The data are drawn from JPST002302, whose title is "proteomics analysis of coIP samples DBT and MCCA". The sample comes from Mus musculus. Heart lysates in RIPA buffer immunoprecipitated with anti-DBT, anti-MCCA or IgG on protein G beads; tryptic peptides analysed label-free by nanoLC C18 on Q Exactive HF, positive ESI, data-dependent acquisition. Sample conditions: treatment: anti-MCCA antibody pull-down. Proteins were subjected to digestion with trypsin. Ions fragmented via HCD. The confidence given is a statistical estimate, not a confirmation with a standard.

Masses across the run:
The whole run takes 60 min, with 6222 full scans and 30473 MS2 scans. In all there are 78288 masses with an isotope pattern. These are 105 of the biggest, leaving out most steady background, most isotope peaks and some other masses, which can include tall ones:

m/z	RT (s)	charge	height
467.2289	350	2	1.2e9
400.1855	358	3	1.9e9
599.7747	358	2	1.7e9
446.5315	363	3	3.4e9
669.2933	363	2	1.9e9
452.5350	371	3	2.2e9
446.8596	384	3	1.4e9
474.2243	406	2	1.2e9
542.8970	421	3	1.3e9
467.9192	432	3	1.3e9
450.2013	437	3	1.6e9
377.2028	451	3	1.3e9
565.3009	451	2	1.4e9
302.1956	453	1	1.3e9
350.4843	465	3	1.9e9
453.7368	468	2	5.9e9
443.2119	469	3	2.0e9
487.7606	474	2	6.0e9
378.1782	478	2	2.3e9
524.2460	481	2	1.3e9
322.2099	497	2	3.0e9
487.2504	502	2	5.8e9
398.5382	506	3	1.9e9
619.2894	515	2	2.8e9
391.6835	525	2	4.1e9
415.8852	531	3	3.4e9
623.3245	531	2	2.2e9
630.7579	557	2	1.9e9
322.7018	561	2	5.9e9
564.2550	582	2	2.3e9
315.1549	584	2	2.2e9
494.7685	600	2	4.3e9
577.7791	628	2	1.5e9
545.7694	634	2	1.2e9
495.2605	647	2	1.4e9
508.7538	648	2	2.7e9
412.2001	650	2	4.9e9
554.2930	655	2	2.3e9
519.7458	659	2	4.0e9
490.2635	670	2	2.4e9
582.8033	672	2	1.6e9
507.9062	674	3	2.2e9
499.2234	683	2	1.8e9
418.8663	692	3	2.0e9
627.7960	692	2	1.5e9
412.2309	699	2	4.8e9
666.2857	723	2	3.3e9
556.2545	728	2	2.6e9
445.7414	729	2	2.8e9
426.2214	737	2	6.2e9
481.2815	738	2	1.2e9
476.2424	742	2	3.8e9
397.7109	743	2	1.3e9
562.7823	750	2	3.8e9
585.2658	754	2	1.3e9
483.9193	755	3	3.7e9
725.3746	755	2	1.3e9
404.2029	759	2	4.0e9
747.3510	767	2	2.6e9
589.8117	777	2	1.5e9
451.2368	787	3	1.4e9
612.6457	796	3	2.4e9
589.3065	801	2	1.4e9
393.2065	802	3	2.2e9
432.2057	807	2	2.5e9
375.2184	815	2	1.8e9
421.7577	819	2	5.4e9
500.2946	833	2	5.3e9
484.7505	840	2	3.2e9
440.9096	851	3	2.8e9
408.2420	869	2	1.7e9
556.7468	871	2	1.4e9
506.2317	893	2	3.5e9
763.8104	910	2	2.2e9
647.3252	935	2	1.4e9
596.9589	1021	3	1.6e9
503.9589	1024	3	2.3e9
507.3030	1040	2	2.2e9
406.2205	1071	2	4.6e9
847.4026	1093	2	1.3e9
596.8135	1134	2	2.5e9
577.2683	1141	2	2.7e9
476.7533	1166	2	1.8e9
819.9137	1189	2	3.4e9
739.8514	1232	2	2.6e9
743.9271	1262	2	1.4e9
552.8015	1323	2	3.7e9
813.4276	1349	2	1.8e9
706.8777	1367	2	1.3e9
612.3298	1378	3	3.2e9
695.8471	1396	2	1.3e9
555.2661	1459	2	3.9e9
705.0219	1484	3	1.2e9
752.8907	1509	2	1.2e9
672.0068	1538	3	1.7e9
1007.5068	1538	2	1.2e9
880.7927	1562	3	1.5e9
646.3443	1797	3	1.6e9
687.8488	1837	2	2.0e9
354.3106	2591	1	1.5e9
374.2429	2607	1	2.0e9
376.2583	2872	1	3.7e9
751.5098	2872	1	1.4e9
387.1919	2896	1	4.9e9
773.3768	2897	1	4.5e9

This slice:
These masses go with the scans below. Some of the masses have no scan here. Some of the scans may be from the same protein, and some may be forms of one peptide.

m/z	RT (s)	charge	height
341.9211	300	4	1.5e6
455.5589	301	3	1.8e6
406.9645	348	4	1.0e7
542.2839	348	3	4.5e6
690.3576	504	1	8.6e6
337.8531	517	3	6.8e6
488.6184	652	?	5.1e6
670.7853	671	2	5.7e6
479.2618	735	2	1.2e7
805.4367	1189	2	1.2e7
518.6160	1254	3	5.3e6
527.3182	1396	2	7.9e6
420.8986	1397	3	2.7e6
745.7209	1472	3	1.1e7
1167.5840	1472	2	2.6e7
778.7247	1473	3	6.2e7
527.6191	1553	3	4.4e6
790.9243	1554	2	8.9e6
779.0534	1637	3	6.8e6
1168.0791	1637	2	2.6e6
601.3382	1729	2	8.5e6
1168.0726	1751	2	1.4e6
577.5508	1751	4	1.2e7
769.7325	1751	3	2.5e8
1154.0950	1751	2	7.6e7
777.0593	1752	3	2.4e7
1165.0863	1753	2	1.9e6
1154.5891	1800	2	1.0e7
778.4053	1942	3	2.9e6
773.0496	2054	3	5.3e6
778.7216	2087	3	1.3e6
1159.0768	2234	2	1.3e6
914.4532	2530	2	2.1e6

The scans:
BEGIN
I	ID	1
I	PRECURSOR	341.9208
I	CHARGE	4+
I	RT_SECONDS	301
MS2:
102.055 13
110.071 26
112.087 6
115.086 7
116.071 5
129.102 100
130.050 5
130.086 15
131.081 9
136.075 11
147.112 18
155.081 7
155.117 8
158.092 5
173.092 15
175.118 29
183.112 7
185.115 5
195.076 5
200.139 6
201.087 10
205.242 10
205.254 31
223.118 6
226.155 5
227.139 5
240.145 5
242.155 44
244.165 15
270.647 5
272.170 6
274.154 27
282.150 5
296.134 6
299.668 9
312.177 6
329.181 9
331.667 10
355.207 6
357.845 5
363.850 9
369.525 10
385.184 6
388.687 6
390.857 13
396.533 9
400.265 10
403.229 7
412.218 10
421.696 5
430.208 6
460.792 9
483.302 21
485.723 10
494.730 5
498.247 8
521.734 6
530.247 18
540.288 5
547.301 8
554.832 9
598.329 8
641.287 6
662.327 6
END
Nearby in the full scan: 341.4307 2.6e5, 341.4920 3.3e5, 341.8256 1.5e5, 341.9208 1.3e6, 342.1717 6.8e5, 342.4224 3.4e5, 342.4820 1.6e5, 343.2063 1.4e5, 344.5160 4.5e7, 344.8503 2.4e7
Putative peptide: LKAEM[+15.9949]NDM[+15.9949]RPK (high)
Explained peaks: 102.055 -> imm(E), 112.087 -> imm(R-NH3), 129.102 -> y1-H2O, 130.086 -> y1-NH3, 147.112 -> y1, 226.155 -> y2-H2O, 227.139 -> y2-NH3, 242.155 -> y4-CH4SO 2+, 244.165 -> y2, 274.154 -> y4 2+, 299.668 -> y5-CH4SO 2+, 331.667 -> y5 2+, 388.687 -> y6 2+, 400.265 -> y3, 483.302 -> y4-CH4SO, 547.301 -> y4, 598.329 -> y5-CH4SO, 662.327 -> y5

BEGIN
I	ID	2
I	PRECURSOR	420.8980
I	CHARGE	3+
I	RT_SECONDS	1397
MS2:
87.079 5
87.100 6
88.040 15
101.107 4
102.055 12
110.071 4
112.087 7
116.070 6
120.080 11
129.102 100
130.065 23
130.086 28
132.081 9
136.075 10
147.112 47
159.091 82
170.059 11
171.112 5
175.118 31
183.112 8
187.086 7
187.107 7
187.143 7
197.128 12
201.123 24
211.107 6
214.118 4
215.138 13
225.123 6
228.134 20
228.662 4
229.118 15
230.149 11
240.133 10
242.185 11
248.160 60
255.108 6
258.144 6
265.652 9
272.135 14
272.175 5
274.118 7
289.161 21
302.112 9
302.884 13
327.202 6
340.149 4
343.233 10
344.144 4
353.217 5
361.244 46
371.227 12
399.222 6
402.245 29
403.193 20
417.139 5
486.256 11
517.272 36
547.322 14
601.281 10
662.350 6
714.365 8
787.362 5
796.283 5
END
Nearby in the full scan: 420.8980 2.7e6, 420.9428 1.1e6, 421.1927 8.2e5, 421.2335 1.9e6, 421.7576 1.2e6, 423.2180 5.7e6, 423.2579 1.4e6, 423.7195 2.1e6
Putative peptide: LKELDDWLTK (high)
Explained peaks: 88.040 -> imm(D), 101.107 -> imm(K), 102.055 -> imm(E), 116.070 -> y2-NH3 2+, 129.102 -> y1-H2O, 130.086 -> y1-NH3, 147.112 -> y1, 159.091 -> imm(W), 230.149 -> y2-H2O, 242.185 -> b2, 248.160 -> y2, 265.652 -> y4-NH3 2+, 343.233 -> a3, 344.144 -> internal-LDD, 353.217 -> b3-H2O, 361.244 -> y3, 371.227 -> b3, 417.139 -> internal-DDW, 486.256 -> internal-KELD, 547.322 -> y4, 662.350 -> y5, 714.365 -> b6

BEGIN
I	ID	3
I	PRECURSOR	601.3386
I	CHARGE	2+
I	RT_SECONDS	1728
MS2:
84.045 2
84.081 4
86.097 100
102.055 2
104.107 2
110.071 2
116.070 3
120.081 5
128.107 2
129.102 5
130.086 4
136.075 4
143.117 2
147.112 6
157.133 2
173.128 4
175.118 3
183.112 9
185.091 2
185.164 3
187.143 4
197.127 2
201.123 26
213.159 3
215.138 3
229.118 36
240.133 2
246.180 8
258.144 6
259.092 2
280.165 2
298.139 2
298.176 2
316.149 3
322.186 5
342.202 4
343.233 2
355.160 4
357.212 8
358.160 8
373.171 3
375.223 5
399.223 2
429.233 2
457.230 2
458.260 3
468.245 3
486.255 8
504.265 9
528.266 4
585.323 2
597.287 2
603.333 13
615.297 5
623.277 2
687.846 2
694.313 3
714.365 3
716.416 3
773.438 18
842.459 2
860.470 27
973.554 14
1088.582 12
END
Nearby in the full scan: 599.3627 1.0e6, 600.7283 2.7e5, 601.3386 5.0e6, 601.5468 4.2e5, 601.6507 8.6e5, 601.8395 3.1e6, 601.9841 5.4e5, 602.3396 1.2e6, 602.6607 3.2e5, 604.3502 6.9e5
Putative peptide: IDLSGIVEEVK (high)
Explained peaks: 84.045 -> imm(E-H2O), 84.081 -> imm(K-NH3), 86.097 -> imm(L/I), 102.055 -> imm(E), 129.102 -> y1-H2O, 130.086 -> y1-NH3, 147.112 -> y1, 185.164 -> internal-IV-CO, 201.123 -> a2, 213.159 -> internal-IV, 229.118 -> b2, 240.133 -> internal-LSG-H2O, 246.180 -> y2, 258.144 -> internal-LSG, 259.092 -> internal-EE, 298.139 -> internal-DLS-H2O, 316.149 -> internal-DLS, 342.202 -> b3, 357.212 -> y3-H2O, 358.160 -> internal-VEE, 373.171 -> internal-DLSG, 375.223 -> y3, 399.223 -> internal-GIVE, 429.233 -> b4, 457.230 -> internal-VEEV, 458.260 -> a5, 468.245 -> b5-H2O, 486.255 -> b5, 504.265 -> y4, 585.323 -> y5-H2O, 603.333 -> y5, 716.416 -> y6, 773.438 -> y7, 842.459 -> y8-H2O, 860.470 -> y8, 973.554 -> y9, 1088.582 -> y10

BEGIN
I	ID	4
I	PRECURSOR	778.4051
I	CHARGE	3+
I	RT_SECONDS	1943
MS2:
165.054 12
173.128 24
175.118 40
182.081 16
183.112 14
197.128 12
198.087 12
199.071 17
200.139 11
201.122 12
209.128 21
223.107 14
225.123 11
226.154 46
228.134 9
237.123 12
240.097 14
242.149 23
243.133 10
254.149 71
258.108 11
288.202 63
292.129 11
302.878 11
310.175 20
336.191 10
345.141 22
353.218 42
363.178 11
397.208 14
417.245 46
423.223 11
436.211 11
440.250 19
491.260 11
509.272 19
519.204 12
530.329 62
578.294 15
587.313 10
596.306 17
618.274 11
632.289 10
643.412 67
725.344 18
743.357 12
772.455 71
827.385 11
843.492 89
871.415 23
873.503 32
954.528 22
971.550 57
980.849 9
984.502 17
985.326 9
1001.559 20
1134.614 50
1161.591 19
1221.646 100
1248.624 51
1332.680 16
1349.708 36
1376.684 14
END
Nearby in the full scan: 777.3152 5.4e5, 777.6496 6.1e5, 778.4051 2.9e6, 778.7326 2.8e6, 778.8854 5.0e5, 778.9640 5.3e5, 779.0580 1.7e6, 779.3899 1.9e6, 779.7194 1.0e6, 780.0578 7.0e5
Putative peptide: [+26.0157]-QVVSSSEQLQSYQAEIIELR (fairly high)
Explained peaks: 175.118 -> y1, 209.128 -> y3 2+, 225.123 -> internal-EI-H2O, 226.154 -> a2, 237.123 -> b2-NH3, 240.097 -> internal-EQ-H2O, 242.149 -> internal-QL, 243.133 -> internal-EI, 254.149 -> b2, 258.108 -> internal-EQ, 288.202 -> y2, 292.129 -> internal-YQ, 336.191 -> b3-NH3, 345.141 -> internal-SEQ, 353.218 -> b3, 417.245 -> y3, 423.223 -> b4-NH3, 440.250 -> b4, 509.272 -> b5-H2O, 530.329 -> y4, 596.306 -> b6-H2O, 643.412 -> y5, 725.344 -> b7-H2O, 743.357 -> b7, 772.455 -> y6, 843.492 -> y7, 871.415 -> b8, 954.528 -> y8-NH3, 971.550 -> y8, 984.502 -> b9, 1134.614 -> y9, 1221.646 -> y10, 1332.680 -> y11-NH3, 1349.708 -> y11

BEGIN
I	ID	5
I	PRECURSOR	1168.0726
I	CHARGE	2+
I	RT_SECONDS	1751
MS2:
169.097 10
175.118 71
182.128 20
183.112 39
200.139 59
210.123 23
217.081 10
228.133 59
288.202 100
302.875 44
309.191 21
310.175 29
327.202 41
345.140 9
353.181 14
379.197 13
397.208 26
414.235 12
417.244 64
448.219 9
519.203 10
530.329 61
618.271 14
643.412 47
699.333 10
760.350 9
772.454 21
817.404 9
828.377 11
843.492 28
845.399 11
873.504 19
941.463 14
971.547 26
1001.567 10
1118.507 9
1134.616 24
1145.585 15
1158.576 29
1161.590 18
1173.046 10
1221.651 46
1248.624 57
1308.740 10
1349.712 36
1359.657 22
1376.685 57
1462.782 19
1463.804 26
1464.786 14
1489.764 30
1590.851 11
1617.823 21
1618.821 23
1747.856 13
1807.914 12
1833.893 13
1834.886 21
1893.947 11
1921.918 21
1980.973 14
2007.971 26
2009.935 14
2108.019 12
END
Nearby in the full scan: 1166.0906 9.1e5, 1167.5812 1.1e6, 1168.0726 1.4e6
Putative peptide: QVVSSSEQ[+0.9840]LQSC[+57.0215]QTEIIELR (fairly high) or QVVSSSEQLQSC[+57.0215]QTEIIELR via the M+1 peak (very low)
The extra dalton could be deamidation or an isotope peak.
Explained peaks for the leading candidate: 175.118 -> y1, 200.139 -> a2, 210.123 -> b2-H2O, 217.081 -> internal-SE, 228.133 -> b2, 288.202 -> y2, 309.191 -> b3-H2O, 310.175 -> b3-NH3, 327.202 -> b3, 397.208 -> b4-NH3, 414.235 -> b4, 417.244 -> y3, 530.329 -> y4, 643.412 -> y5, 699.333 -> b7-H2O, 772.454 -> y6, 828.377 -> b8-H2O, 873.504 -> y7, 941.463 -> b9-H2O, 1001.567 -> y8, 1161.590 -> y9, 1248.624 -> y10, 1359.657 -> y11-NH3, 1376.685 -> y11, 1489.764 -> y12, 1618.821 -> y13, 1747.856 -> y14, 1834.886 -> y15, 1921.918 -> y16, 2108.019 -> y18

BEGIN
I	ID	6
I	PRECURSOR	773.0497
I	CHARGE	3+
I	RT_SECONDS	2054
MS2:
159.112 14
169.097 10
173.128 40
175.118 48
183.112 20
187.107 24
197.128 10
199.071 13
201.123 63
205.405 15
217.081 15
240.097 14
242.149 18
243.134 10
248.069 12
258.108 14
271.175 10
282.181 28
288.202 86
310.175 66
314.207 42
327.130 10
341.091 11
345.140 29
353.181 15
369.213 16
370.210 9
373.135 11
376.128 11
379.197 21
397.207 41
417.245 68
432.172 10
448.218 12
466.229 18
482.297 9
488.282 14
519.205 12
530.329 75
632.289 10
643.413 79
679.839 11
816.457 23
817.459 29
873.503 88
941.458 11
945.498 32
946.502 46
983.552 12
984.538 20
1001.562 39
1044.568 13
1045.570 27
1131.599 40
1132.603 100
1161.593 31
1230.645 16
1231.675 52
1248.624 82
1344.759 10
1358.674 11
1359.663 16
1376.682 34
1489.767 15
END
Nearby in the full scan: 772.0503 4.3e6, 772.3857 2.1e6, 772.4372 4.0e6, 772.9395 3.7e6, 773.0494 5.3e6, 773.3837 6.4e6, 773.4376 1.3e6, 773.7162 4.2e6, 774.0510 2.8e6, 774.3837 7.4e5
Against scan 5, the neutral mass is about 18.00 Da lighter. Shared peaks include that scan's y4, y5, y7, y8, y9, y10, y11 and y12.
Putative peptide: [-17.0265]-QVVSSSEQLQSC[+57.0215]QTEIIELR (high)
Explained peaks: 159.112 -> internal-VS-CO, 169.097 -> internal-VS-H2O, 175.118 -> y1, 183.112 -> a2, 187.107 -> internal-VS, 199.071 -> internal-SE-H2O, 217.081 -> internal-SE, 240.097 -> internal-EQ-H2O, 242.149 -> internal-QL, 243.134 -> internal-EI, 248.069 -> internal-SC[+57.0215], 258.108 -> internal-EQ, 271.175 -> y2-NH3, 282.181 -> a3, 288.202 -> y2, 310.175 -> b3, 327.130 -> internal-SEQ-H2O, 345.140 -> internal-SEQ, 369.213 -> a4, 370.210 -> internal-QLQ, 376.128 -> internal-QSC[+57.0215], 379.197 -> b4-H2O, 397.207 -> b4, 417.245 -> y3, 432.172 -> internal-SSEQ, 466.229 -> b5-H2O, 530.329 -> y4, 643.413 -> y5, 679.839 -> y11-H2O 2+, 873.503 -> y7, 941.458 -> b9, 983.552 -> y8-H2O, 984.538 -> y8-NH3, 1001.562 -> y8, 1161.593 -> y9, 1248.624 -> y10, 1358.674 -> y11-H2O, 1359.663 -> y11-NH3, 1376.682 -> y11, 1489.767 -> y12

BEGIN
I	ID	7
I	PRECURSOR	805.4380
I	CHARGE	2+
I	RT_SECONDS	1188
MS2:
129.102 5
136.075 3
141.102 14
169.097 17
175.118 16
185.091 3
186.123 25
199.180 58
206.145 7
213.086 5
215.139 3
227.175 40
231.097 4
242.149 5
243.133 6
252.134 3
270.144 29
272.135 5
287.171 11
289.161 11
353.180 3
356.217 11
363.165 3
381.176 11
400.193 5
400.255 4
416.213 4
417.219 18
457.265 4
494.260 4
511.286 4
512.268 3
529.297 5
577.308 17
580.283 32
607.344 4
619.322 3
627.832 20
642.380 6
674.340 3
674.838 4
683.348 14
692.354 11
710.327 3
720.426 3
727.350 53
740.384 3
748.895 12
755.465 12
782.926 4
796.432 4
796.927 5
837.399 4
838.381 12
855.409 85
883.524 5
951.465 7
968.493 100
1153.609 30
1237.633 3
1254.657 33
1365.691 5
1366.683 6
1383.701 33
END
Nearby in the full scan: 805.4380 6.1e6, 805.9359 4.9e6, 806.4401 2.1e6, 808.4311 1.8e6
Putative peptide: LLETK[+57.0215]LQFYQNR (fairly high)
Explained peaks: 136.075 -> imm(Y), 175.118 -> y1, 199.180 -> a2, 213.086 -> internal-ET-H2O, 215.139 -> internal-LE-CO, 227.175 -> b2, 231.097 -> internal-ET, 242.149 -> internal-LQ, 243.133 -> internal-LE, 272.135 -> y2-NH3, 287.171 -> internal-TK[+57.0215], 289.161 -> y2, 356.217 -> b3, 400.193 -> y3-NH3, 400.255 -> internal-TK[+57.0215]L, 416.213 -> internal-ETK[+57.0215], 417.219 -> y3, 457.265 -> b4, 529.297 -> internal-LETK[+57.0215], 577.308 -> y8 2+, 580.283 -> y4, 619.322 -> y9-NH3 2+, 627.832 -> y9 2+, 642.380 -> b5, 683.348 -> y10-H2O 2+, 692.354 -> y10 2+, 710.327 -> y5-NH3, 727.350 -> y5, 740.384 -> y11-NH3 2+, 748.895 -> y11 2+, 755.465 -> b6, 796.432 -> p-H2O 2+, 796.927 -> p-NH3 2+, 838.381 -> y6-NH3, 855.409 -> y6, 883.524 -> b7, 951.465 -> y7-NH3, 968.493 -> y7, 1153.609 -> y8, 1237.633 -> y9-NH3, 1254.657 -> y9, 1365.691 -> y10-H2O, 1366.683 -> y10-NH3, 1383.701 -> y10

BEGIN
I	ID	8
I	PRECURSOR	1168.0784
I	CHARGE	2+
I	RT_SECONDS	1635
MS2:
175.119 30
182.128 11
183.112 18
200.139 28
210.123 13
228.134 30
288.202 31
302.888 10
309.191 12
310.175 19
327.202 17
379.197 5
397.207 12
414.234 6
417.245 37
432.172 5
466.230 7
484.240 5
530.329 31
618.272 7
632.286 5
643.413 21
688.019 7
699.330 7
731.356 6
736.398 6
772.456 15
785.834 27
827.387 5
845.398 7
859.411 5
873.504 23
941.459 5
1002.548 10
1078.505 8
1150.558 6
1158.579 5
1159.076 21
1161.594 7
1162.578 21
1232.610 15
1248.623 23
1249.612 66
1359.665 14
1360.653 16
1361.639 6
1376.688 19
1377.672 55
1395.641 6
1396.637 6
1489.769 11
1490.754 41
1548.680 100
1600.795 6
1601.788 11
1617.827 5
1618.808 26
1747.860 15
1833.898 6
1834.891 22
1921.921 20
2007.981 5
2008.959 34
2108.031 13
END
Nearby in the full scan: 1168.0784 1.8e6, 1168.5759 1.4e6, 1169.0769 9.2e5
The same precursor as scan 5, but 2 min earlier. A modification may sit on another residue here, which would move the fragments between the two sites. Recurring here: scan 5's y5, y6, y7, y13, y14, y15, y16 and y18.
Putative peptide: QVVSSSEQLQSC[+57.0215]Q[+0.9840]TEIIELR (high)
Explained peaks: 175.119 -> y1, 200.139 -> a2, 210.123 -> b2-H2O, 228.134 -> b2, 288.202 -> y2, 309.191 -> b3-H2O, 310.175 -> b3-NH3, 327.202 -> b3, 397.207 -> b4-NH3, 414.234 -> b4, 417.245 -> y3, 432.172 -> internal-SSEQ, 484.240 -> b5-NH3, 530.329 -> y4, 643.413 -> y5, 699.330 -> b7-H2O, 772.456 -> y6, 827.387 -> b8-H2O, 845.398 -> b8, 873.504 -> y7, 941.459 -> b9-NH3, 1002.548 -> y8, 1159.076 -> p-H2O 2+, 1162.578 -> y9, 1249.612 -> y10, 1359.665 -> y11-H2O, 1360.653 -> y11-NH3, 1377.672 -> y11, 1490.754 -> y12, 1600.795 -> y13-H2O, 1601.788 -> y13-NH3, 1618.808 -> y13, 1747.860 -> y14, 1834.891 -> y15, 1921.921 -> y16, 2008.959 -> y17, 2108.031 -> y18

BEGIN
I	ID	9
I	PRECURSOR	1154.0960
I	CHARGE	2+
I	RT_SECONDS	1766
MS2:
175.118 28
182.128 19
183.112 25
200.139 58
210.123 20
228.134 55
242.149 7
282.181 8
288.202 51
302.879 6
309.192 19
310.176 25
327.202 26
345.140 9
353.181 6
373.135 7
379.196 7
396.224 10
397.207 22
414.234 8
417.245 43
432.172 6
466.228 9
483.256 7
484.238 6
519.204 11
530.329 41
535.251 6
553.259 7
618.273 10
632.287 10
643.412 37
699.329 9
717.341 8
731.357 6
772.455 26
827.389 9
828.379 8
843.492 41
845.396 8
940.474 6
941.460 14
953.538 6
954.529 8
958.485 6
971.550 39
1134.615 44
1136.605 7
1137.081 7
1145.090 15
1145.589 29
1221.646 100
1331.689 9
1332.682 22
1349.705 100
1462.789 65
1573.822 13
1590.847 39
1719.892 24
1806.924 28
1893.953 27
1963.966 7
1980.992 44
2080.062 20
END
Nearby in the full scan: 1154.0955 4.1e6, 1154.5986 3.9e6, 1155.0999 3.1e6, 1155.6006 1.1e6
Against scan 4, the neutral mass is about 26.02 Da lighter. Recurring here: that scan's y4, y5, y6, y7, y8, y9, y10 and y11. Moved by the same mass: scan 4's b2 to 228.134, b3 to 327.202, b4 to 414.234, b7 to 717.341, b8 to 845.396.
Putative peptide: QVVSSSEQLQSYQAEIIELR (high)
Explained peaks: 175.118 -> y1, 200.139 -> a2, 210.123 -> b2-H2O, 228.134 -> b2, 242.149 -> internal-QL, 288.202 -> y2, 309.192 -> b3-H2O, 310.176 -> b3-NH3, 327.202 -> b3, 345.140 -> internal-SEQ, 396.224 -> b4-H2O, 397.207 -> b4-NH3, 414.234 -> b4, 417.245 -> y3, 432.172 -> internal-SSEQ, 483.256 -> b5-H2O, 484.238 -> b5-NH3, 530.329 -> y4, 643.412 -> y5, 699.329 -> b7-H2O, 717.341 -> b7, 772.455 -> y6, 827.389 -> b8-H2O, 828.379 -> b8-NH3, 843.492 -> y7, 845.396 -> b8, 940.474 -> b9-H2O, 941.460 -> b9-NH3, 953.538 -> y8-H2O, 954.529 -> y8-NH3, 958.485 -> b9, 971.550 -> y8, 1134.615 -> y9, 1145.090 -> p-H2O 2+, 1145.589 -> p-NH3 2+, 1221.646 -> y10, 1331.689 -> y11-H2O, 1332.682 -> y11-NH3, 1349.705 -> y11, 1462.789 -> y12, 1573.822 -> y13-NH3, 1590.847 -> y13, 1719.892 -> y14, 1806.924 -> y15, 1893.953 -> y16, 1963.966 -> y17-NH3, 1980.992 -> y17, 2080.062 -> y18

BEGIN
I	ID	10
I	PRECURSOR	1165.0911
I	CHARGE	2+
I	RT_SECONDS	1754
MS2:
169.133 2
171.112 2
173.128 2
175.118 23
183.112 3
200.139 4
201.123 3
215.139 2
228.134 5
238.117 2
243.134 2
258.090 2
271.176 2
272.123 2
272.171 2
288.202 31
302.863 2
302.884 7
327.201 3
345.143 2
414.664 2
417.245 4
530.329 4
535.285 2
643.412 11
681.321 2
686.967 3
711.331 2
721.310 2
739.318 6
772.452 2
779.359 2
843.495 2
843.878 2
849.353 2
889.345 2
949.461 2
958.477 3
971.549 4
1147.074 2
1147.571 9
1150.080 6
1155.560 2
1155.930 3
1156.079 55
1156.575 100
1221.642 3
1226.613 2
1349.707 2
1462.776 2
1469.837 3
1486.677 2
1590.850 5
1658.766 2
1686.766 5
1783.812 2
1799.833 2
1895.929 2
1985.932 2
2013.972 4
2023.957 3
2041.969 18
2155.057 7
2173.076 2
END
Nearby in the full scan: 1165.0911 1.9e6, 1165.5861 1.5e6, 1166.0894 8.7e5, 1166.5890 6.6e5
Against scan 9, the neutral mass is about 21.99 Da heavier. The peaks in common include that scan's y5, y6, y7, y8, y10, y11, y12 and y13. Moved by the same mass: that scan's b7 to 739.318.
Putative peptide: QVVSSSEQLQSYQAEIIELR + a sodium ion in place of a proton (+21.982 Da) (site open) (fairly high)
Explained peaks: 175.118 -> y1, 200.139 -> a2, 215.139 -> internal-EI-CO, 228.134 -> b2, 243.134 -> internal-EI, 271.176 -> y2-NH3, 288.202 -> y2, 327.201 -> b3, 417.245 -> y3, 530.329 -> y4, 643.412 -> y5, 711.331 -> a7, 721.310 -> b7-H2O, 739.318 -> b7, 772.452 -> y6, 843.495 -> y7, 949.461 -> y16-H2O 2+, 958.477 -> y16 2+, 971.549 -> y8, 1156.079 -> p-H2O 2+, 1156.575 -> p-NH3 2+, 1221.642 -> y10, 1349.707 -> y11, 1462.776 -> y12, 1486.677 -> b13, 1590.850 -> y13, 1658.766 -> a15, 1686.766 -> b15, 1799.833 -> b16, 1985.932 -> y17-NH3, 2013.972 -> a18, 2023.957 -> b18-H2O, 2041.969 -> b18, 2155.057 -> b19

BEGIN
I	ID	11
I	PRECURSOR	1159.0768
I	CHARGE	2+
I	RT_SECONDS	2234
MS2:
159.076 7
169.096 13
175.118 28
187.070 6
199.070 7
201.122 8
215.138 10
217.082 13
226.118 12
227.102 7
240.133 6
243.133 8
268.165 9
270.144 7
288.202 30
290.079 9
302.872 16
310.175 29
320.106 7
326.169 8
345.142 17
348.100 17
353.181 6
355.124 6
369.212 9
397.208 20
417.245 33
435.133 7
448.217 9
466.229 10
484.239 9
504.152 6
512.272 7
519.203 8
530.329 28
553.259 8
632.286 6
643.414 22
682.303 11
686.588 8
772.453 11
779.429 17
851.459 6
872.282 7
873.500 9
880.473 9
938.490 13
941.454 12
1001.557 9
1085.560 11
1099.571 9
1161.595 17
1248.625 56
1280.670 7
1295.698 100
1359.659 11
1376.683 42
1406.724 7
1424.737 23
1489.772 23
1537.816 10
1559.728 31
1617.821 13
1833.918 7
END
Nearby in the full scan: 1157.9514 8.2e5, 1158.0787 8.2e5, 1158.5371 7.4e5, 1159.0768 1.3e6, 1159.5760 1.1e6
Same neutral mass as scan 6, in a different charge state, but 3 min later. The peaks in common include that scan's y4, y5, y7, y8, y9, y10, y11 and y12.
Putative peptide: [-17.0265]-QVVSSSEQLQSC[+57.0215]QTEIIELR (fairly high)
Explained peaks: 175.118 -> y1, 199.070 -> internal-SE-H2O, 215.138 -> internal-EI-CO, 217.082 -> internal-SE, 243.133 -> internal-EI, 288.202 -> y2, 310.175 -> b3, 345.142 -> internal-SEQ, 369.212 -> a4, 397.208 -> b4, 417.245 -> y3, 466.229 -> b5-H2O, 484.239 -> b5, 530.329 -> y4, 553.259 -> b6-H2O, 643.414 -> y5, 682.303 -> b7-H2O, 772.453 -> y6, 873.500 -> y7, 941.454 -> b9, 1001.557 -> y8, 1161.595 -> y9, 1248.625 -> y10, 1359.659 -> y11-NH3, 1376.683 -> y11, 1489.772 -> y12, 1617.821 -> y13, 1833.918 -> y15

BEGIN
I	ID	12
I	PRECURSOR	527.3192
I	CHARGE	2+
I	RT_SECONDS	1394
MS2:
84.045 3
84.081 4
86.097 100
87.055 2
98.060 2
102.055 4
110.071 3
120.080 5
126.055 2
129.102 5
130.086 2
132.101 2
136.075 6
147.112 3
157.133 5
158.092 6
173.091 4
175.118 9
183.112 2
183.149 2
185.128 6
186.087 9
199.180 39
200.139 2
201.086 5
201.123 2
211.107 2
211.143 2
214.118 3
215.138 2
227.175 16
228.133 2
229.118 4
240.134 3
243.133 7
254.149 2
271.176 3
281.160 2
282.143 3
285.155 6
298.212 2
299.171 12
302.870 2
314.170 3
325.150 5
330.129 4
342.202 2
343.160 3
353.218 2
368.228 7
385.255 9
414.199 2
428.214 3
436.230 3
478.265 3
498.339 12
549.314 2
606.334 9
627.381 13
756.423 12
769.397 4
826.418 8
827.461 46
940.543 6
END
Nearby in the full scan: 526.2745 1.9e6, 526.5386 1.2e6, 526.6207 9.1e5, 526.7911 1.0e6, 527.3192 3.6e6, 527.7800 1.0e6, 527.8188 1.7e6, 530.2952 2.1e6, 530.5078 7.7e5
Putative peptide: LLAEELPLR (high)
Explained peaks: 84.045 -> imm(E-H2O), 86.097 -> imm(L/I), 102.055 -> imm(E), 157.133 -> internal-LA-CO, 158.092 -> y1-NH3, 173.091 -> internal-AE-CO, 175.118 -> y1, 183.149 -> internal-LP-CO, 185.128 -> internal-LA, 199.180 -> a2, 201.086 -> internal-AE, 211.143 -> internal-LP, 215.138 -> internal-EL-CO, 227.175 -> b2, 243.133 -> internal-EL, 271.176 -> y2-NH3, 298.212 -> b3, 314.170 -> internal-LAE, 330.129 -> internal-AEE, 368.228 -> y3-NH3, 385.255 -> y3, 498.339 -> y4, 627.381 -> y5, 756.423 -> y6, 827.461 -> y7, 940.543 -> y8

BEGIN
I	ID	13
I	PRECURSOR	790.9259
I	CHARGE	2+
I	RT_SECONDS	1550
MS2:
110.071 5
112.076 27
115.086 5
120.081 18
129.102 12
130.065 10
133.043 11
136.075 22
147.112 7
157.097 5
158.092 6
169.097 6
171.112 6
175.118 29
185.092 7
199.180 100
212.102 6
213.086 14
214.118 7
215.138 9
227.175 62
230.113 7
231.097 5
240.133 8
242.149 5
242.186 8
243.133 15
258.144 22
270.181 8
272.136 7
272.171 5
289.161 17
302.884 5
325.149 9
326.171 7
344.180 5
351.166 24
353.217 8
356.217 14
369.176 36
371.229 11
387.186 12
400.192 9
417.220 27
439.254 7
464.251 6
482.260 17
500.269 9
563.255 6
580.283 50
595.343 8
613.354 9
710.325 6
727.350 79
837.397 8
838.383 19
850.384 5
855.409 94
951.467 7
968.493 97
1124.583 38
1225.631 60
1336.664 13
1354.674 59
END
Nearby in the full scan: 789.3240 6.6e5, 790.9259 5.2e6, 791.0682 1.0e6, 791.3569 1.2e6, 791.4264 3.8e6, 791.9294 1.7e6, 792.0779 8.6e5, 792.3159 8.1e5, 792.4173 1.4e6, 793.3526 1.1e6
Compared with scan 7, this peptide measures about 29.02 Da lighter. Recurring here: scan 7's b3, y1, y2, y3, y4, y5, y6 and y7. Moved by the same mass: that scan's b5 to 613.354, y8 to 1124.583, y9 to 1225.631, y10 to 1354.674.
Putative peptide: LLETK[+27.9949]LQFYQNR (fairly high)
Explained peaks: 120.081 -> imm(F), 136.075 -> imm(Y), 158.092 -> y1-NH3, 175.118 -> y1, 199.180 -> a2, 213.086 -> internal-ET-H2O, 215.138 -> internal-LE-CO, 227.175 -> b2, 231.097 -> internal-ET, 240.133 -> internal-TK[+27.9949]-H2O, 242.149 -> internal-LQ, 242.186 -> internal-K[+27.9949]L-CO, 243.133 -> internal-LE, 258.144 -> internal-TK[+27.9949], 270.181 -> internal-K[+27.9949]L, 272.136 -> y2-NH3, 289.161 -> y2, 326.171 -> internal-LET-H2O, 344.180 -> internal-LET, 353.217 -> internal-TK[+27.9949]L-H2O, 356.217 -> b3, 369.176 -> internal-ETK[+27.9949]-H2O, 371.229 -> internal-TK[+27.9949]L, 387.186 -> internal-ETK[+27.9949], 400.192 -> y3-NH3, 417.220 -> y3, 439.254 -> b4-H2O, 500.269 -> internal-LETK[+27.9949], 563.255 -> y4-NH3, 580.283 -> y4, 595.343 -> b5-H2O, 613.354 -> b5, 710.325 -> y5-NH3, 727.350 -> y5, 838.383 -> y6-NH3, 855.409 -> y6, 951.467 -> y7-NH3, 968.493 -> y7, 1124.583 -> y8, 1225.631 -> y9, 1336.664 -> y10-H2O, 1354.674 -> y10

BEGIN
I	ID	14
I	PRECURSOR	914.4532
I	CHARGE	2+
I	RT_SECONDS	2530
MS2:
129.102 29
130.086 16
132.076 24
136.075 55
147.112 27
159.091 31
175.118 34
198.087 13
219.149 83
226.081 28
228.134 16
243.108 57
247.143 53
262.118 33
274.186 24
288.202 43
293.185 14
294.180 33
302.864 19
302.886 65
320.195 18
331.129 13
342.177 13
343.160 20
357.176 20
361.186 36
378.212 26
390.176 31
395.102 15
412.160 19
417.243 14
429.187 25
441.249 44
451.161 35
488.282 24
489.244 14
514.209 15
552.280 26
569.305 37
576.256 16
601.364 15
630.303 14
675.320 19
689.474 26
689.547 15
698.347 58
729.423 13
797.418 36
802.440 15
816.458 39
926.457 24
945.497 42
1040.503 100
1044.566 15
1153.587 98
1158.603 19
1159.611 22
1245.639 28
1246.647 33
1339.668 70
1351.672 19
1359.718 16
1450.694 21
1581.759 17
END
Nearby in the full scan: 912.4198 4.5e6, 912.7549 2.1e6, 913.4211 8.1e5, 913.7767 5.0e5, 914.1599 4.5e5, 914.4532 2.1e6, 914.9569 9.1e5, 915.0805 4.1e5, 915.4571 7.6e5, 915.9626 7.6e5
Putative peptide: VFNQWLNEVEQFFK (high)
Explained peaks: 129.102 -> y1-H2O, 130.086 -> y1-NH3, 147.112 -> y1, 159.091 -> imm(W), 219.149 -> a2, 228.134 -> internal-LN, 243.108 -> internal-NQ, 247.143 -> b2, 262.118 -> internal-FN, 294.180 -> y2, 343.160 -> internal-NEV, 357.176 -> internal-LNE, 361.186 -> b3, 390.176 -> internal-FNQ, 429.187 -> internal-NQW, 441.249 -> y3, 489.244 -> b4, 552.280 -> y4-NH3, 569.305 -> y4, 576.256 -> internal-FNQW, 675.320 -> b5, 698.347 -> y5, 797.418 -> y6, 926.457 -> y7, 1040.503 -> y8, 1153.587 -> y9, 1339.668 -> y10, 1450.694 -> y11-NH3, 1581.759 -> y12

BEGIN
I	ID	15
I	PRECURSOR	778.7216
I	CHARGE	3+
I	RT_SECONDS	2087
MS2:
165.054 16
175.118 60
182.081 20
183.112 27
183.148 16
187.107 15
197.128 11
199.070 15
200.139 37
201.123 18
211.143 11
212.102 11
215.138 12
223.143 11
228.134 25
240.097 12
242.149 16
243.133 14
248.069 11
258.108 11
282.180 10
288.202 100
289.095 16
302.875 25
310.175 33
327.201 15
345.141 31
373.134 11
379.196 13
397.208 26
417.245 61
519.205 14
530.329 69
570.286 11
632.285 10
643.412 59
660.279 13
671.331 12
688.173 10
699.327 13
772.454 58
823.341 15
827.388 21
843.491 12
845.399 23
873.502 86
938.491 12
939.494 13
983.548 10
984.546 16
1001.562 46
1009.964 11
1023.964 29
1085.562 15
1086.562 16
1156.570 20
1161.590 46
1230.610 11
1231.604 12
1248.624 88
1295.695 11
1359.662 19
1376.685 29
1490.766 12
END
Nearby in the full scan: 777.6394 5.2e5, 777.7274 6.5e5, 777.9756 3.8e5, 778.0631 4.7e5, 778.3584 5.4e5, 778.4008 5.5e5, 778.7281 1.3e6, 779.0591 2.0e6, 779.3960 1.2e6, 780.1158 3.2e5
Against scan 5, this peptide measures about 0.99 Da lighter. Shared peaks include scan 5's y4, y5, y6, y7, y8, y9, y10 and y11.
Putative peptide: QVVSSSEQLQSC[+57.0215]QTEIIELR (high)
Explained peaks: 175.118 -> y1, 187.107 -> internal-VS, 200.139 -> a2, 215.138 -> internal-EI-CO, 228.134 -> b2, 240.097 -> internal-EQ-H2O, 242.149 -> internal-QL, 243.133 -> internal-EI, 248.069 -> internal-SC[+57.0215], 258.108 -> internal-EQ, 288.202 -> y2, 289.095 -> internal-C[+57.0215]Q, 310.175 -> b3-NH3, 327.201 -> b3, 345.141 -> internal-SEQ, 397.208 -> b4-NH3, 417.245 -> y3, 530.329 -> y4, 570.286 -> b6-H2O, 643.412 -> y5, 699.327 -> b7-H2O, 772.454 -> y6, 827.388 -> b8-H2O, 845.399 -> b8, 873.502 -> y7, 983.548 -> y8-H2O, 1001.562 -> y8, 1161.590 -> y9, 1230.610 -> y10-H2O, 1231.604 -> y10-NH3, 1248.624 -> y10, 1359.662 -> y11-NH3, 1376.685 -> y11

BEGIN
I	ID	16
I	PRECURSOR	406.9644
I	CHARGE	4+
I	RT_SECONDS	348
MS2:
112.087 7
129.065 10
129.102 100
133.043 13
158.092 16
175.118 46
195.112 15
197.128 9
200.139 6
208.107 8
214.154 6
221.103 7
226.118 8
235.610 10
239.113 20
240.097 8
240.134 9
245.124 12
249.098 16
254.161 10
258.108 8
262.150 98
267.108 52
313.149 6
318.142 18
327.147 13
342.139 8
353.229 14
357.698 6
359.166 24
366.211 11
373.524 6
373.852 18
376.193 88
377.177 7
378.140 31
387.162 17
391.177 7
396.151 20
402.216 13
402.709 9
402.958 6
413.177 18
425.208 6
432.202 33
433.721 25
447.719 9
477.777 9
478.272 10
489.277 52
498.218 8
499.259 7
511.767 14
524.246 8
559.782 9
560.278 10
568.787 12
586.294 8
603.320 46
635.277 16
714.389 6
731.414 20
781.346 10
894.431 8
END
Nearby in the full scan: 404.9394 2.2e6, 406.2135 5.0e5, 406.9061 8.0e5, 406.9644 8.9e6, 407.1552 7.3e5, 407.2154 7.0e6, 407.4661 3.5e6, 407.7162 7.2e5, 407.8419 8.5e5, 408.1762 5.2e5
Putative peptide: HQ[+0.9840]EKEQIKNLNSR (high)
Explained peaks: 112.087 -> imm(R-NH3), 158.092 -> y1-NH3, 175.118 -> y1, 239.113 -> a2, 240.097 -> internal-EQ-H2O, 245.124 -> y2-NH3, 249.098 -> b2-H2O, 258.108 -> internal-EQ, 262.150 -> y2, 267.108 -> b2, 318.142 -> b5-H2O 2+, 327.147 -> b5 2+, 357.698 -> y6-NH3 2+, 359.166 -> y3-NH3, 366.211 -> y6 2+, 376.193 -> y3, 378.140 -> b3-H2O, 391.177 -> b6 2+, 396.151 -> b3, 402.709 -> p-NH3 4+, 402.958 -> p-NH3 4+ M+1, 447.719 -> b7 2+, 477.777 -> y8-H2O 2+, 478.272 -> y8-NH3 2+, 489.277 -> y4, 511.767 -> b8 2+, 524.246 -> b4, 559.782 -> b9-H2O 2+, 560.278 -> b9-NH3 2+, 568.787 -> b9 2+, 586.294 -> y5-NH3, 603.320 -> y5, 635.277 -> b5-H2O, 714.389 -> y6-NH3, 731.414 -> y6, 781.346 -> b6, 894.431 -> b7

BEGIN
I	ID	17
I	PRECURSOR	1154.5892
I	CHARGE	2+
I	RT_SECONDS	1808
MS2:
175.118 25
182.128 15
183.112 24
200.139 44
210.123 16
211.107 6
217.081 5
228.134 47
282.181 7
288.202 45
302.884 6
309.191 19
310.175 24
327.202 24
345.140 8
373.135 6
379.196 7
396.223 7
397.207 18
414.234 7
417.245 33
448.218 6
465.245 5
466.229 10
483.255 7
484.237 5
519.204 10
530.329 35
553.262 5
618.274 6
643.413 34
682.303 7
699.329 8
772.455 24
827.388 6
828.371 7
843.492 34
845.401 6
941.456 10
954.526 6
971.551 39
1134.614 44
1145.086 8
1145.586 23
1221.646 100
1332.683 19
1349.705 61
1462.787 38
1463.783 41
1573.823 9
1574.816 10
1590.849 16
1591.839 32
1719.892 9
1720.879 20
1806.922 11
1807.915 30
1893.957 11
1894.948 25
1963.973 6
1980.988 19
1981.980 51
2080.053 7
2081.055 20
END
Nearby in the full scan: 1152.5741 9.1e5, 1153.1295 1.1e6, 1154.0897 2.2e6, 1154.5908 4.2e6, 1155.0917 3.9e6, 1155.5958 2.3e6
Putative peptide: QVVSSSEQLQSYQAEIIELR via the M+1 peak (fairly high)
Explained peaks: 175.118 -> y1, 200.139 -> a2, 210.123 -> b2-H2O, 211.107 -> b2-NH3, 217.081 -> internal-SE, 228.134 -> b2, 288.202 -> y2, 309.191 -> b3-H2O, 310.175 -> b3-NH3, 327.202 -> b3, 345.140 -> internal-SEQ, 396.223 -> b4-H2O, 397.207 -> b4-NH3, 414.234 -> b4, 417.245 -> y3, 483.255 -> b5-H2O, 484.237 -> b5-NH3, 530.329 -> y4, 643.413 -> y5, 699.329 -> b7-H2O, 772.455 -> y6, 827.388 -> b8-H2O, 828.371 -> b8-NH3, 843.492 -> y7, 845.401 -> b8, 941.456 -> b9-NH3, 954.526 -> y8-NH3, 971.551 -> y8, 1134.614 -> y9, 1145.086 -> p-H2O 2+, 1145.586 -> p-NH3 2+, 1221.646 -> y10, 1332.683 -> y11-NH3, 1349.705 -> y11, 1462.787 -> y12, 1463.783 -> y12 M+1, 1573.823 -> y13-NH3, 1574.816 -> y13-NH3 M+1, 1590.849 -> y13, 1591.839 -> y13 M+1, 1719.892 -> y14, 1806.922 -> y15, 1807.915 -> y15 M+1, 1893.957 -> y16, 1894.948 -> y16 M+1, 1963.973 -> y17-NH3, 1980.988 -> y17, 1981.980 -> y17 M+1, 2080.053 -> y18, 2081.055 -> y18 M+1

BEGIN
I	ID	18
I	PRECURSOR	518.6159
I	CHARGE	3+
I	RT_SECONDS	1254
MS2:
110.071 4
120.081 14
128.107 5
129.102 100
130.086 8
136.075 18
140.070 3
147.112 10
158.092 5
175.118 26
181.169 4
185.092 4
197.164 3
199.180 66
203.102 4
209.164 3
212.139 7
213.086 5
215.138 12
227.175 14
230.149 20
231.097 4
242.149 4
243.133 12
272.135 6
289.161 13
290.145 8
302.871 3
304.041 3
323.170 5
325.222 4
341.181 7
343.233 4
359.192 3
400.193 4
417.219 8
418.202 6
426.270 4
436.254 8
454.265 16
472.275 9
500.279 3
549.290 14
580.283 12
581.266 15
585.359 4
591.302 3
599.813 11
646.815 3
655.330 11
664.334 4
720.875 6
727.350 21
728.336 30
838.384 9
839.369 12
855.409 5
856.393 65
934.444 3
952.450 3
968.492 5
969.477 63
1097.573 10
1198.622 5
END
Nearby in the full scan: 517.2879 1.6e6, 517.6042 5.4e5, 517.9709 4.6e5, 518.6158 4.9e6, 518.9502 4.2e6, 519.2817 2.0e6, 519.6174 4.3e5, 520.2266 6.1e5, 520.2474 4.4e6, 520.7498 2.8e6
Putative peptide: LLETKLQ[+0.9840]FYQNR (low) or LLETKLQFYQ[+0.9840]NR (low) or LLETKLQFYQN[+0.9840]R (very low)
Same sequence; the site is what is uncertain.
Explained peaks for the leading candidate: 120.081 -> imm(F), 136.075 -> imm(Y), 158.092 -> y1-NH3, 175.118 -> y1, 199.180 -> a2, 203.102 -> internal-ET-CO, 209.164 -> b2-H2O, 212.139 -> internal-TK-H2O, 213.086 -> internal-ET-H2O, 215.138 -> internal-LE-CO, 227.175 -> b2, 230.149 -> internal-TK, 231.097 -> internal-ET, 243.133 -> internal-LE, 272.135 -> y2-NH3, 289.161 -> y2, 325.222 -> internal-TKL-H2O, 341.181 -> internal-ETK-H2O, 343.233 -> internal-TKL, 359.192 -> internal-ETK, 400.193 -> y3-NH3, 417.219 -> y3, 472.275 -> internal-LETK, 549.290 -> y8 2+, 580.283 -> y4, 585.359 -> b5, 591.302 -> y9-NH3 2+, 599.813 -> y9 2+, 655.330 -> y10-H2O 2+, 664.334 -> y10 2+, 720.875 -> y11 2+, 727.350 -> y5, 839.369 -> y6-NH3, 856.393 -> y6, 952.450 -> y7-NH3, 969.477 -> y7, 1097.573 -> y8, 1198.622 -> y9

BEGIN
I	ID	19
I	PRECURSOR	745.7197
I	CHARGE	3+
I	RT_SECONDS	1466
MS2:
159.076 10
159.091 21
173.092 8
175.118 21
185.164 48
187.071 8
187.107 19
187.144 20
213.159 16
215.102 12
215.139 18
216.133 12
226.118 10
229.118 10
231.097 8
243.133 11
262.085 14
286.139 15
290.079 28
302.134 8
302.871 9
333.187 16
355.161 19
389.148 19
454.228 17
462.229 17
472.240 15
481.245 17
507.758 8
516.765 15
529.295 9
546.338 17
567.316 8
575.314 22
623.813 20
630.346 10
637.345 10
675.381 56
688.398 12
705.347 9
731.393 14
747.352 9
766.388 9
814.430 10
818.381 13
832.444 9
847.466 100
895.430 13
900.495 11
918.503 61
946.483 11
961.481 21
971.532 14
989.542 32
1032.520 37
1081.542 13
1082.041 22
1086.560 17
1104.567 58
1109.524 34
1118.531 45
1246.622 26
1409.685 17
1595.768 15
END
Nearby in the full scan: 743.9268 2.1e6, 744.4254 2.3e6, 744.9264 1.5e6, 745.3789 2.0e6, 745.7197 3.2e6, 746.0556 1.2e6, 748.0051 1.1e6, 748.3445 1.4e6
Putative peptide: not identified

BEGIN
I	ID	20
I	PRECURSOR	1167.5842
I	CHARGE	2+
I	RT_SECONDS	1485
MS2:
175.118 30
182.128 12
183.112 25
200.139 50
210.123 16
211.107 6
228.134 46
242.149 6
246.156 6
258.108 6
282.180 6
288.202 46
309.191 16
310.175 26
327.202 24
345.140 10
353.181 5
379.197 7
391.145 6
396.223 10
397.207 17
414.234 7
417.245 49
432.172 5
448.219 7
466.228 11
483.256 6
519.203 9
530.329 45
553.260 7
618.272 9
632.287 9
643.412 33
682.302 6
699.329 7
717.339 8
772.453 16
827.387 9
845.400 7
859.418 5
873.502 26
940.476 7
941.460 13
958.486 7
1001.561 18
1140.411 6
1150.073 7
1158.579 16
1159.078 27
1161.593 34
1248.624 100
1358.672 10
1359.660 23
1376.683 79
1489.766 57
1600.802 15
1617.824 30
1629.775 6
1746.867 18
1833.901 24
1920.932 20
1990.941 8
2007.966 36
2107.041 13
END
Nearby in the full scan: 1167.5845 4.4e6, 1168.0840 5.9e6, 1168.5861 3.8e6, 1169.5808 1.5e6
The same neutral mass as scan 15, at another charge, but 10 min earlier. Recurring here: that scan's y4, y5, y6, y7, y8, y9, y10 and y11.
Putative peptide: QVVSSSEQLQSC[+57.0215]QTEIIELR (high)
Explained peaks: 175.118 -> y1, 200.139 -> a2, 210.123 -> b2-H2O, 211.107 -> b2-NH3, 228.134 -> b2, 242.149 -> internal-QL, 258.108 -> internal-EQ, 288.202 -> y2, 309.191 -> b3-H2O, 310.175 -> b3-NH3, 327.202 -> b3, 345.140 -> internal-SEQ, 391.145 -> internal-SSSE, 396.223 -> b4-H2O, 397.207 -> b4-NH3, 414.234 -> b4, 417.245 -> y3, 432.172 -> internal-SSEQ, 483.256 -> b5-H2O, 530.329 -> y4, 643.412 -> y5, 699.329 -> b7-H2O, 717.339 -> b7, 772.453 -> y6, 827.387 -> b8-H2O, 845.400 -> b8, 873.502 -> y7, 940.476 -> b9-H2O, 941.460 -> b9-NH3, 958.486 -> b9, 1001.561 -> y8, 1158.579 -> p-H2O 2+, 1159.078 -> p-NH3 2+, 1161.593 -> y9, 1248.624 -> y10, 1358.672 -> y11-H2O, 1359.660 -> y11-NH3, 1376.683 -> y11, 1489.766 -> y12, 1600.802 -> y13-NH3, 1617.824 -> y13, 1746.867 -> y14, 1833.901 -> y15, 1920.932 -> y16, 1990.941 -> y17-NH3, 2007.966 -> y17, 2107.041 -> y18

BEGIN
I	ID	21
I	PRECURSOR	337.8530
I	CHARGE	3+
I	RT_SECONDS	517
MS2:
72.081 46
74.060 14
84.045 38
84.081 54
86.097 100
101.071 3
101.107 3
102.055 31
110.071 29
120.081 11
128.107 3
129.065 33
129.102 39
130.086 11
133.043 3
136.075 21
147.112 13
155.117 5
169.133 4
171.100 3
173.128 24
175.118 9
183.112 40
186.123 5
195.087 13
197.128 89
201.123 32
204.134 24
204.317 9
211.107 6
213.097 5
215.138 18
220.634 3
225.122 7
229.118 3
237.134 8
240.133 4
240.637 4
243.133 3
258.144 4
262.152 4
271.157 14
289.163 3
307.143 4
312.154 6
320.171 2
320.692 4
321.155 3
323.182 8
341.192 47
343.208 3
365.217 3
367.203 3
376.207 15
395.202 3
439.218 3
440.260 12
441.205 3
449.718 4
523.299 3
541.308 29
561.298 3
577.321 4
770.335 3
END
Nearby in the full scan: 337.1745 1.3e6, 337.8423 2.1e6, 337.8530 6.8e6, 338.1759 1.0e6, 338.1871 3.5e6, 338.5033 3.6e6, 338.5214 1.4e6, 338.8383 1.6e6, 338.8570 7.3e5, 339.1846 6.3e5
Putative peptide: EIEVTVHGK (high)
Explained peaks: 72.081 -> imm(V), 74.060 -> y1 2+, 84.045 -> imm(E-H2O), 84.081 -> imm(K-NH3), 86.097 -> imm(L/I), 101.107 -> imm(K), 102.055 -> a1, 110.071 -> imm(H), 129.102 -> y1-H2O, 130.086 -> y1-NH3, 147.112 -> y1, 171.100 -> y3 2+, 173.128 -> internal-VT-CO, 183.112 -> internal-VT-H2O, 186.123 -> y2-H2O, 195.087 -> internal-HG, 201.123 -> internal-VT, 204.134 -> y2, 211.107 -> internal-EV-H2O, 215.138 -> a2, 220.634 -> y4 2+, 225.122 -> b2-H2O, 229.118 -> internal-EV, 237.134 -> internal-VH, 243.133 -> b2, 262.152 -> y5-H2O 2+, 271.157 -> y5 2+, 320.692 -> y6 2+, 323.182 -> y3-H2O, 341.192 -> y3, 376.207 -> y7-H2O 2+, 395.202 -> internal-TVHG, 440.260 -> y4, 523.299 -> y5-H2O, 541.308 -> y5

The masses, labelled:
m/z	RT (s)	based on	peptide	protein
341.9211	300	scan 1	LKAEM[+15.9949]NDM[+15.9949]RPK	Dmd
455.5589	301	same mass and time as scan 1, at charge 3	LKAEM[+15.9949]NDM[+15.9949]RPK	Dmd
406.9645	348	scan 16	HQ[+0.9840]EKEQIKNLNSR	-
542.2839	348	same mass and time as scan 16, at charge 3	HQ[+0.9840]EKEQIKNLNSR	-
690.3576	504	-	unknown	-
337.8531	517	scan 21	EIEVTVHGK	Dmd
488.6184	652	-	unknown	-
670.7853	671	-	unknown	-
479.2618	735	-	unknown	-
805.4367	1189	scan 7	LLETK[+57.0215]LQFYQNR	-
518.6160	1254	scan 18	LLETKLQ[+0.9840]FYQNR (site uncertain)	-
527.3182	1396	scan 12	LLAEELPLR	Dmd
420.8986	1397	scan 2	LKELDDWLTK	Dmd
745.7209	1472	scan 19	unknown	-
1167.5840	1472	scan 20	QVVSSSEQLQSC[+57.0215]QTEIIELR	-
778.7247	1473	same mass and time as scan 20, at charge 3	QVVSSSEQLQSC[+57.0215]QTEIIELR	-
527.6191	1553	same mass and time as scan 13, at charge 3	LLETK[+27.9949]LQFYQNR	-
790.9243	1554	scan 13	LLETK[+27.9949]LQFYQNR	-
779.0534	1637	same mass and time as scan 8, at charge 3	QVVSSSEQLQSC[+57.0215]Q[+0.9840]TEIIELR	-
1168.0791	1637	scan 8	QVVSSSEQLQSC[+57.0215]Q[+0.9840]TEIIELR	-
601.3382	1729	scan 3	IDLSGIVEEVK	-
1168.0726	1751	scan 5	QVVSSSEQ[+0.9840]LQSC[+57.0215]QTEIIELR	-
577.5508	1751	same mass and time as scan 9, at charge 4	QVVSSSEQLQSYQAEIIELR	-
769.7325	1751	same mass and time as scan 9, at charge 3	QVVSSSEQLQSYQAEIIELR	-
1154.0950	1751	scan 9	QVVSSSEQLQSYQAEIIELR	-
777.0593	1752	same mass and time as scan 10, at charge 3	QVVSSSEQLQSYQAEIIELR with a sodium ion in place of a proton (+21.982 Da); the site is not settled	-
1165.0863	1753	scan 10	QVVSSSEQLQSYQAEIIELR and a sodium ion in place of a proton (+21.982 Da), position not fixed by the fragments	-
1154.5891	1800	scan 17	QVVSSSEQLQSYQAEIIELR via the M+1 peak	-
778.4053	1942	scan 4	[+26.0157]-QVVSSSEQLQSYQAEIIELR	-
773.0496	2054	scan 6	[-17.0265]-QVVSSSEQLQSC[+57.0215]QTEIIELR	-
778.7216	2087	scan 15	QVVSSSEQLQSC[+57.0215]QTEIIELR	-
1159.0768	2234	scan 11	[-17.0265]-QVVSSSEQLQSC[+57.0215]QTEIIELR	-
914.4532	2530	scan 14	VFNQWLNEVEQFFK	Dmd

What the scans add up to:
- Scans 1, 2, 12, 14 and 21: 5 peptides of Dystrophin (Dmd, P11531). These scans cover residues 459-468, 1722-1732, 2117-2130, 2255-2263 and 2360-2368 of its 3678 residues.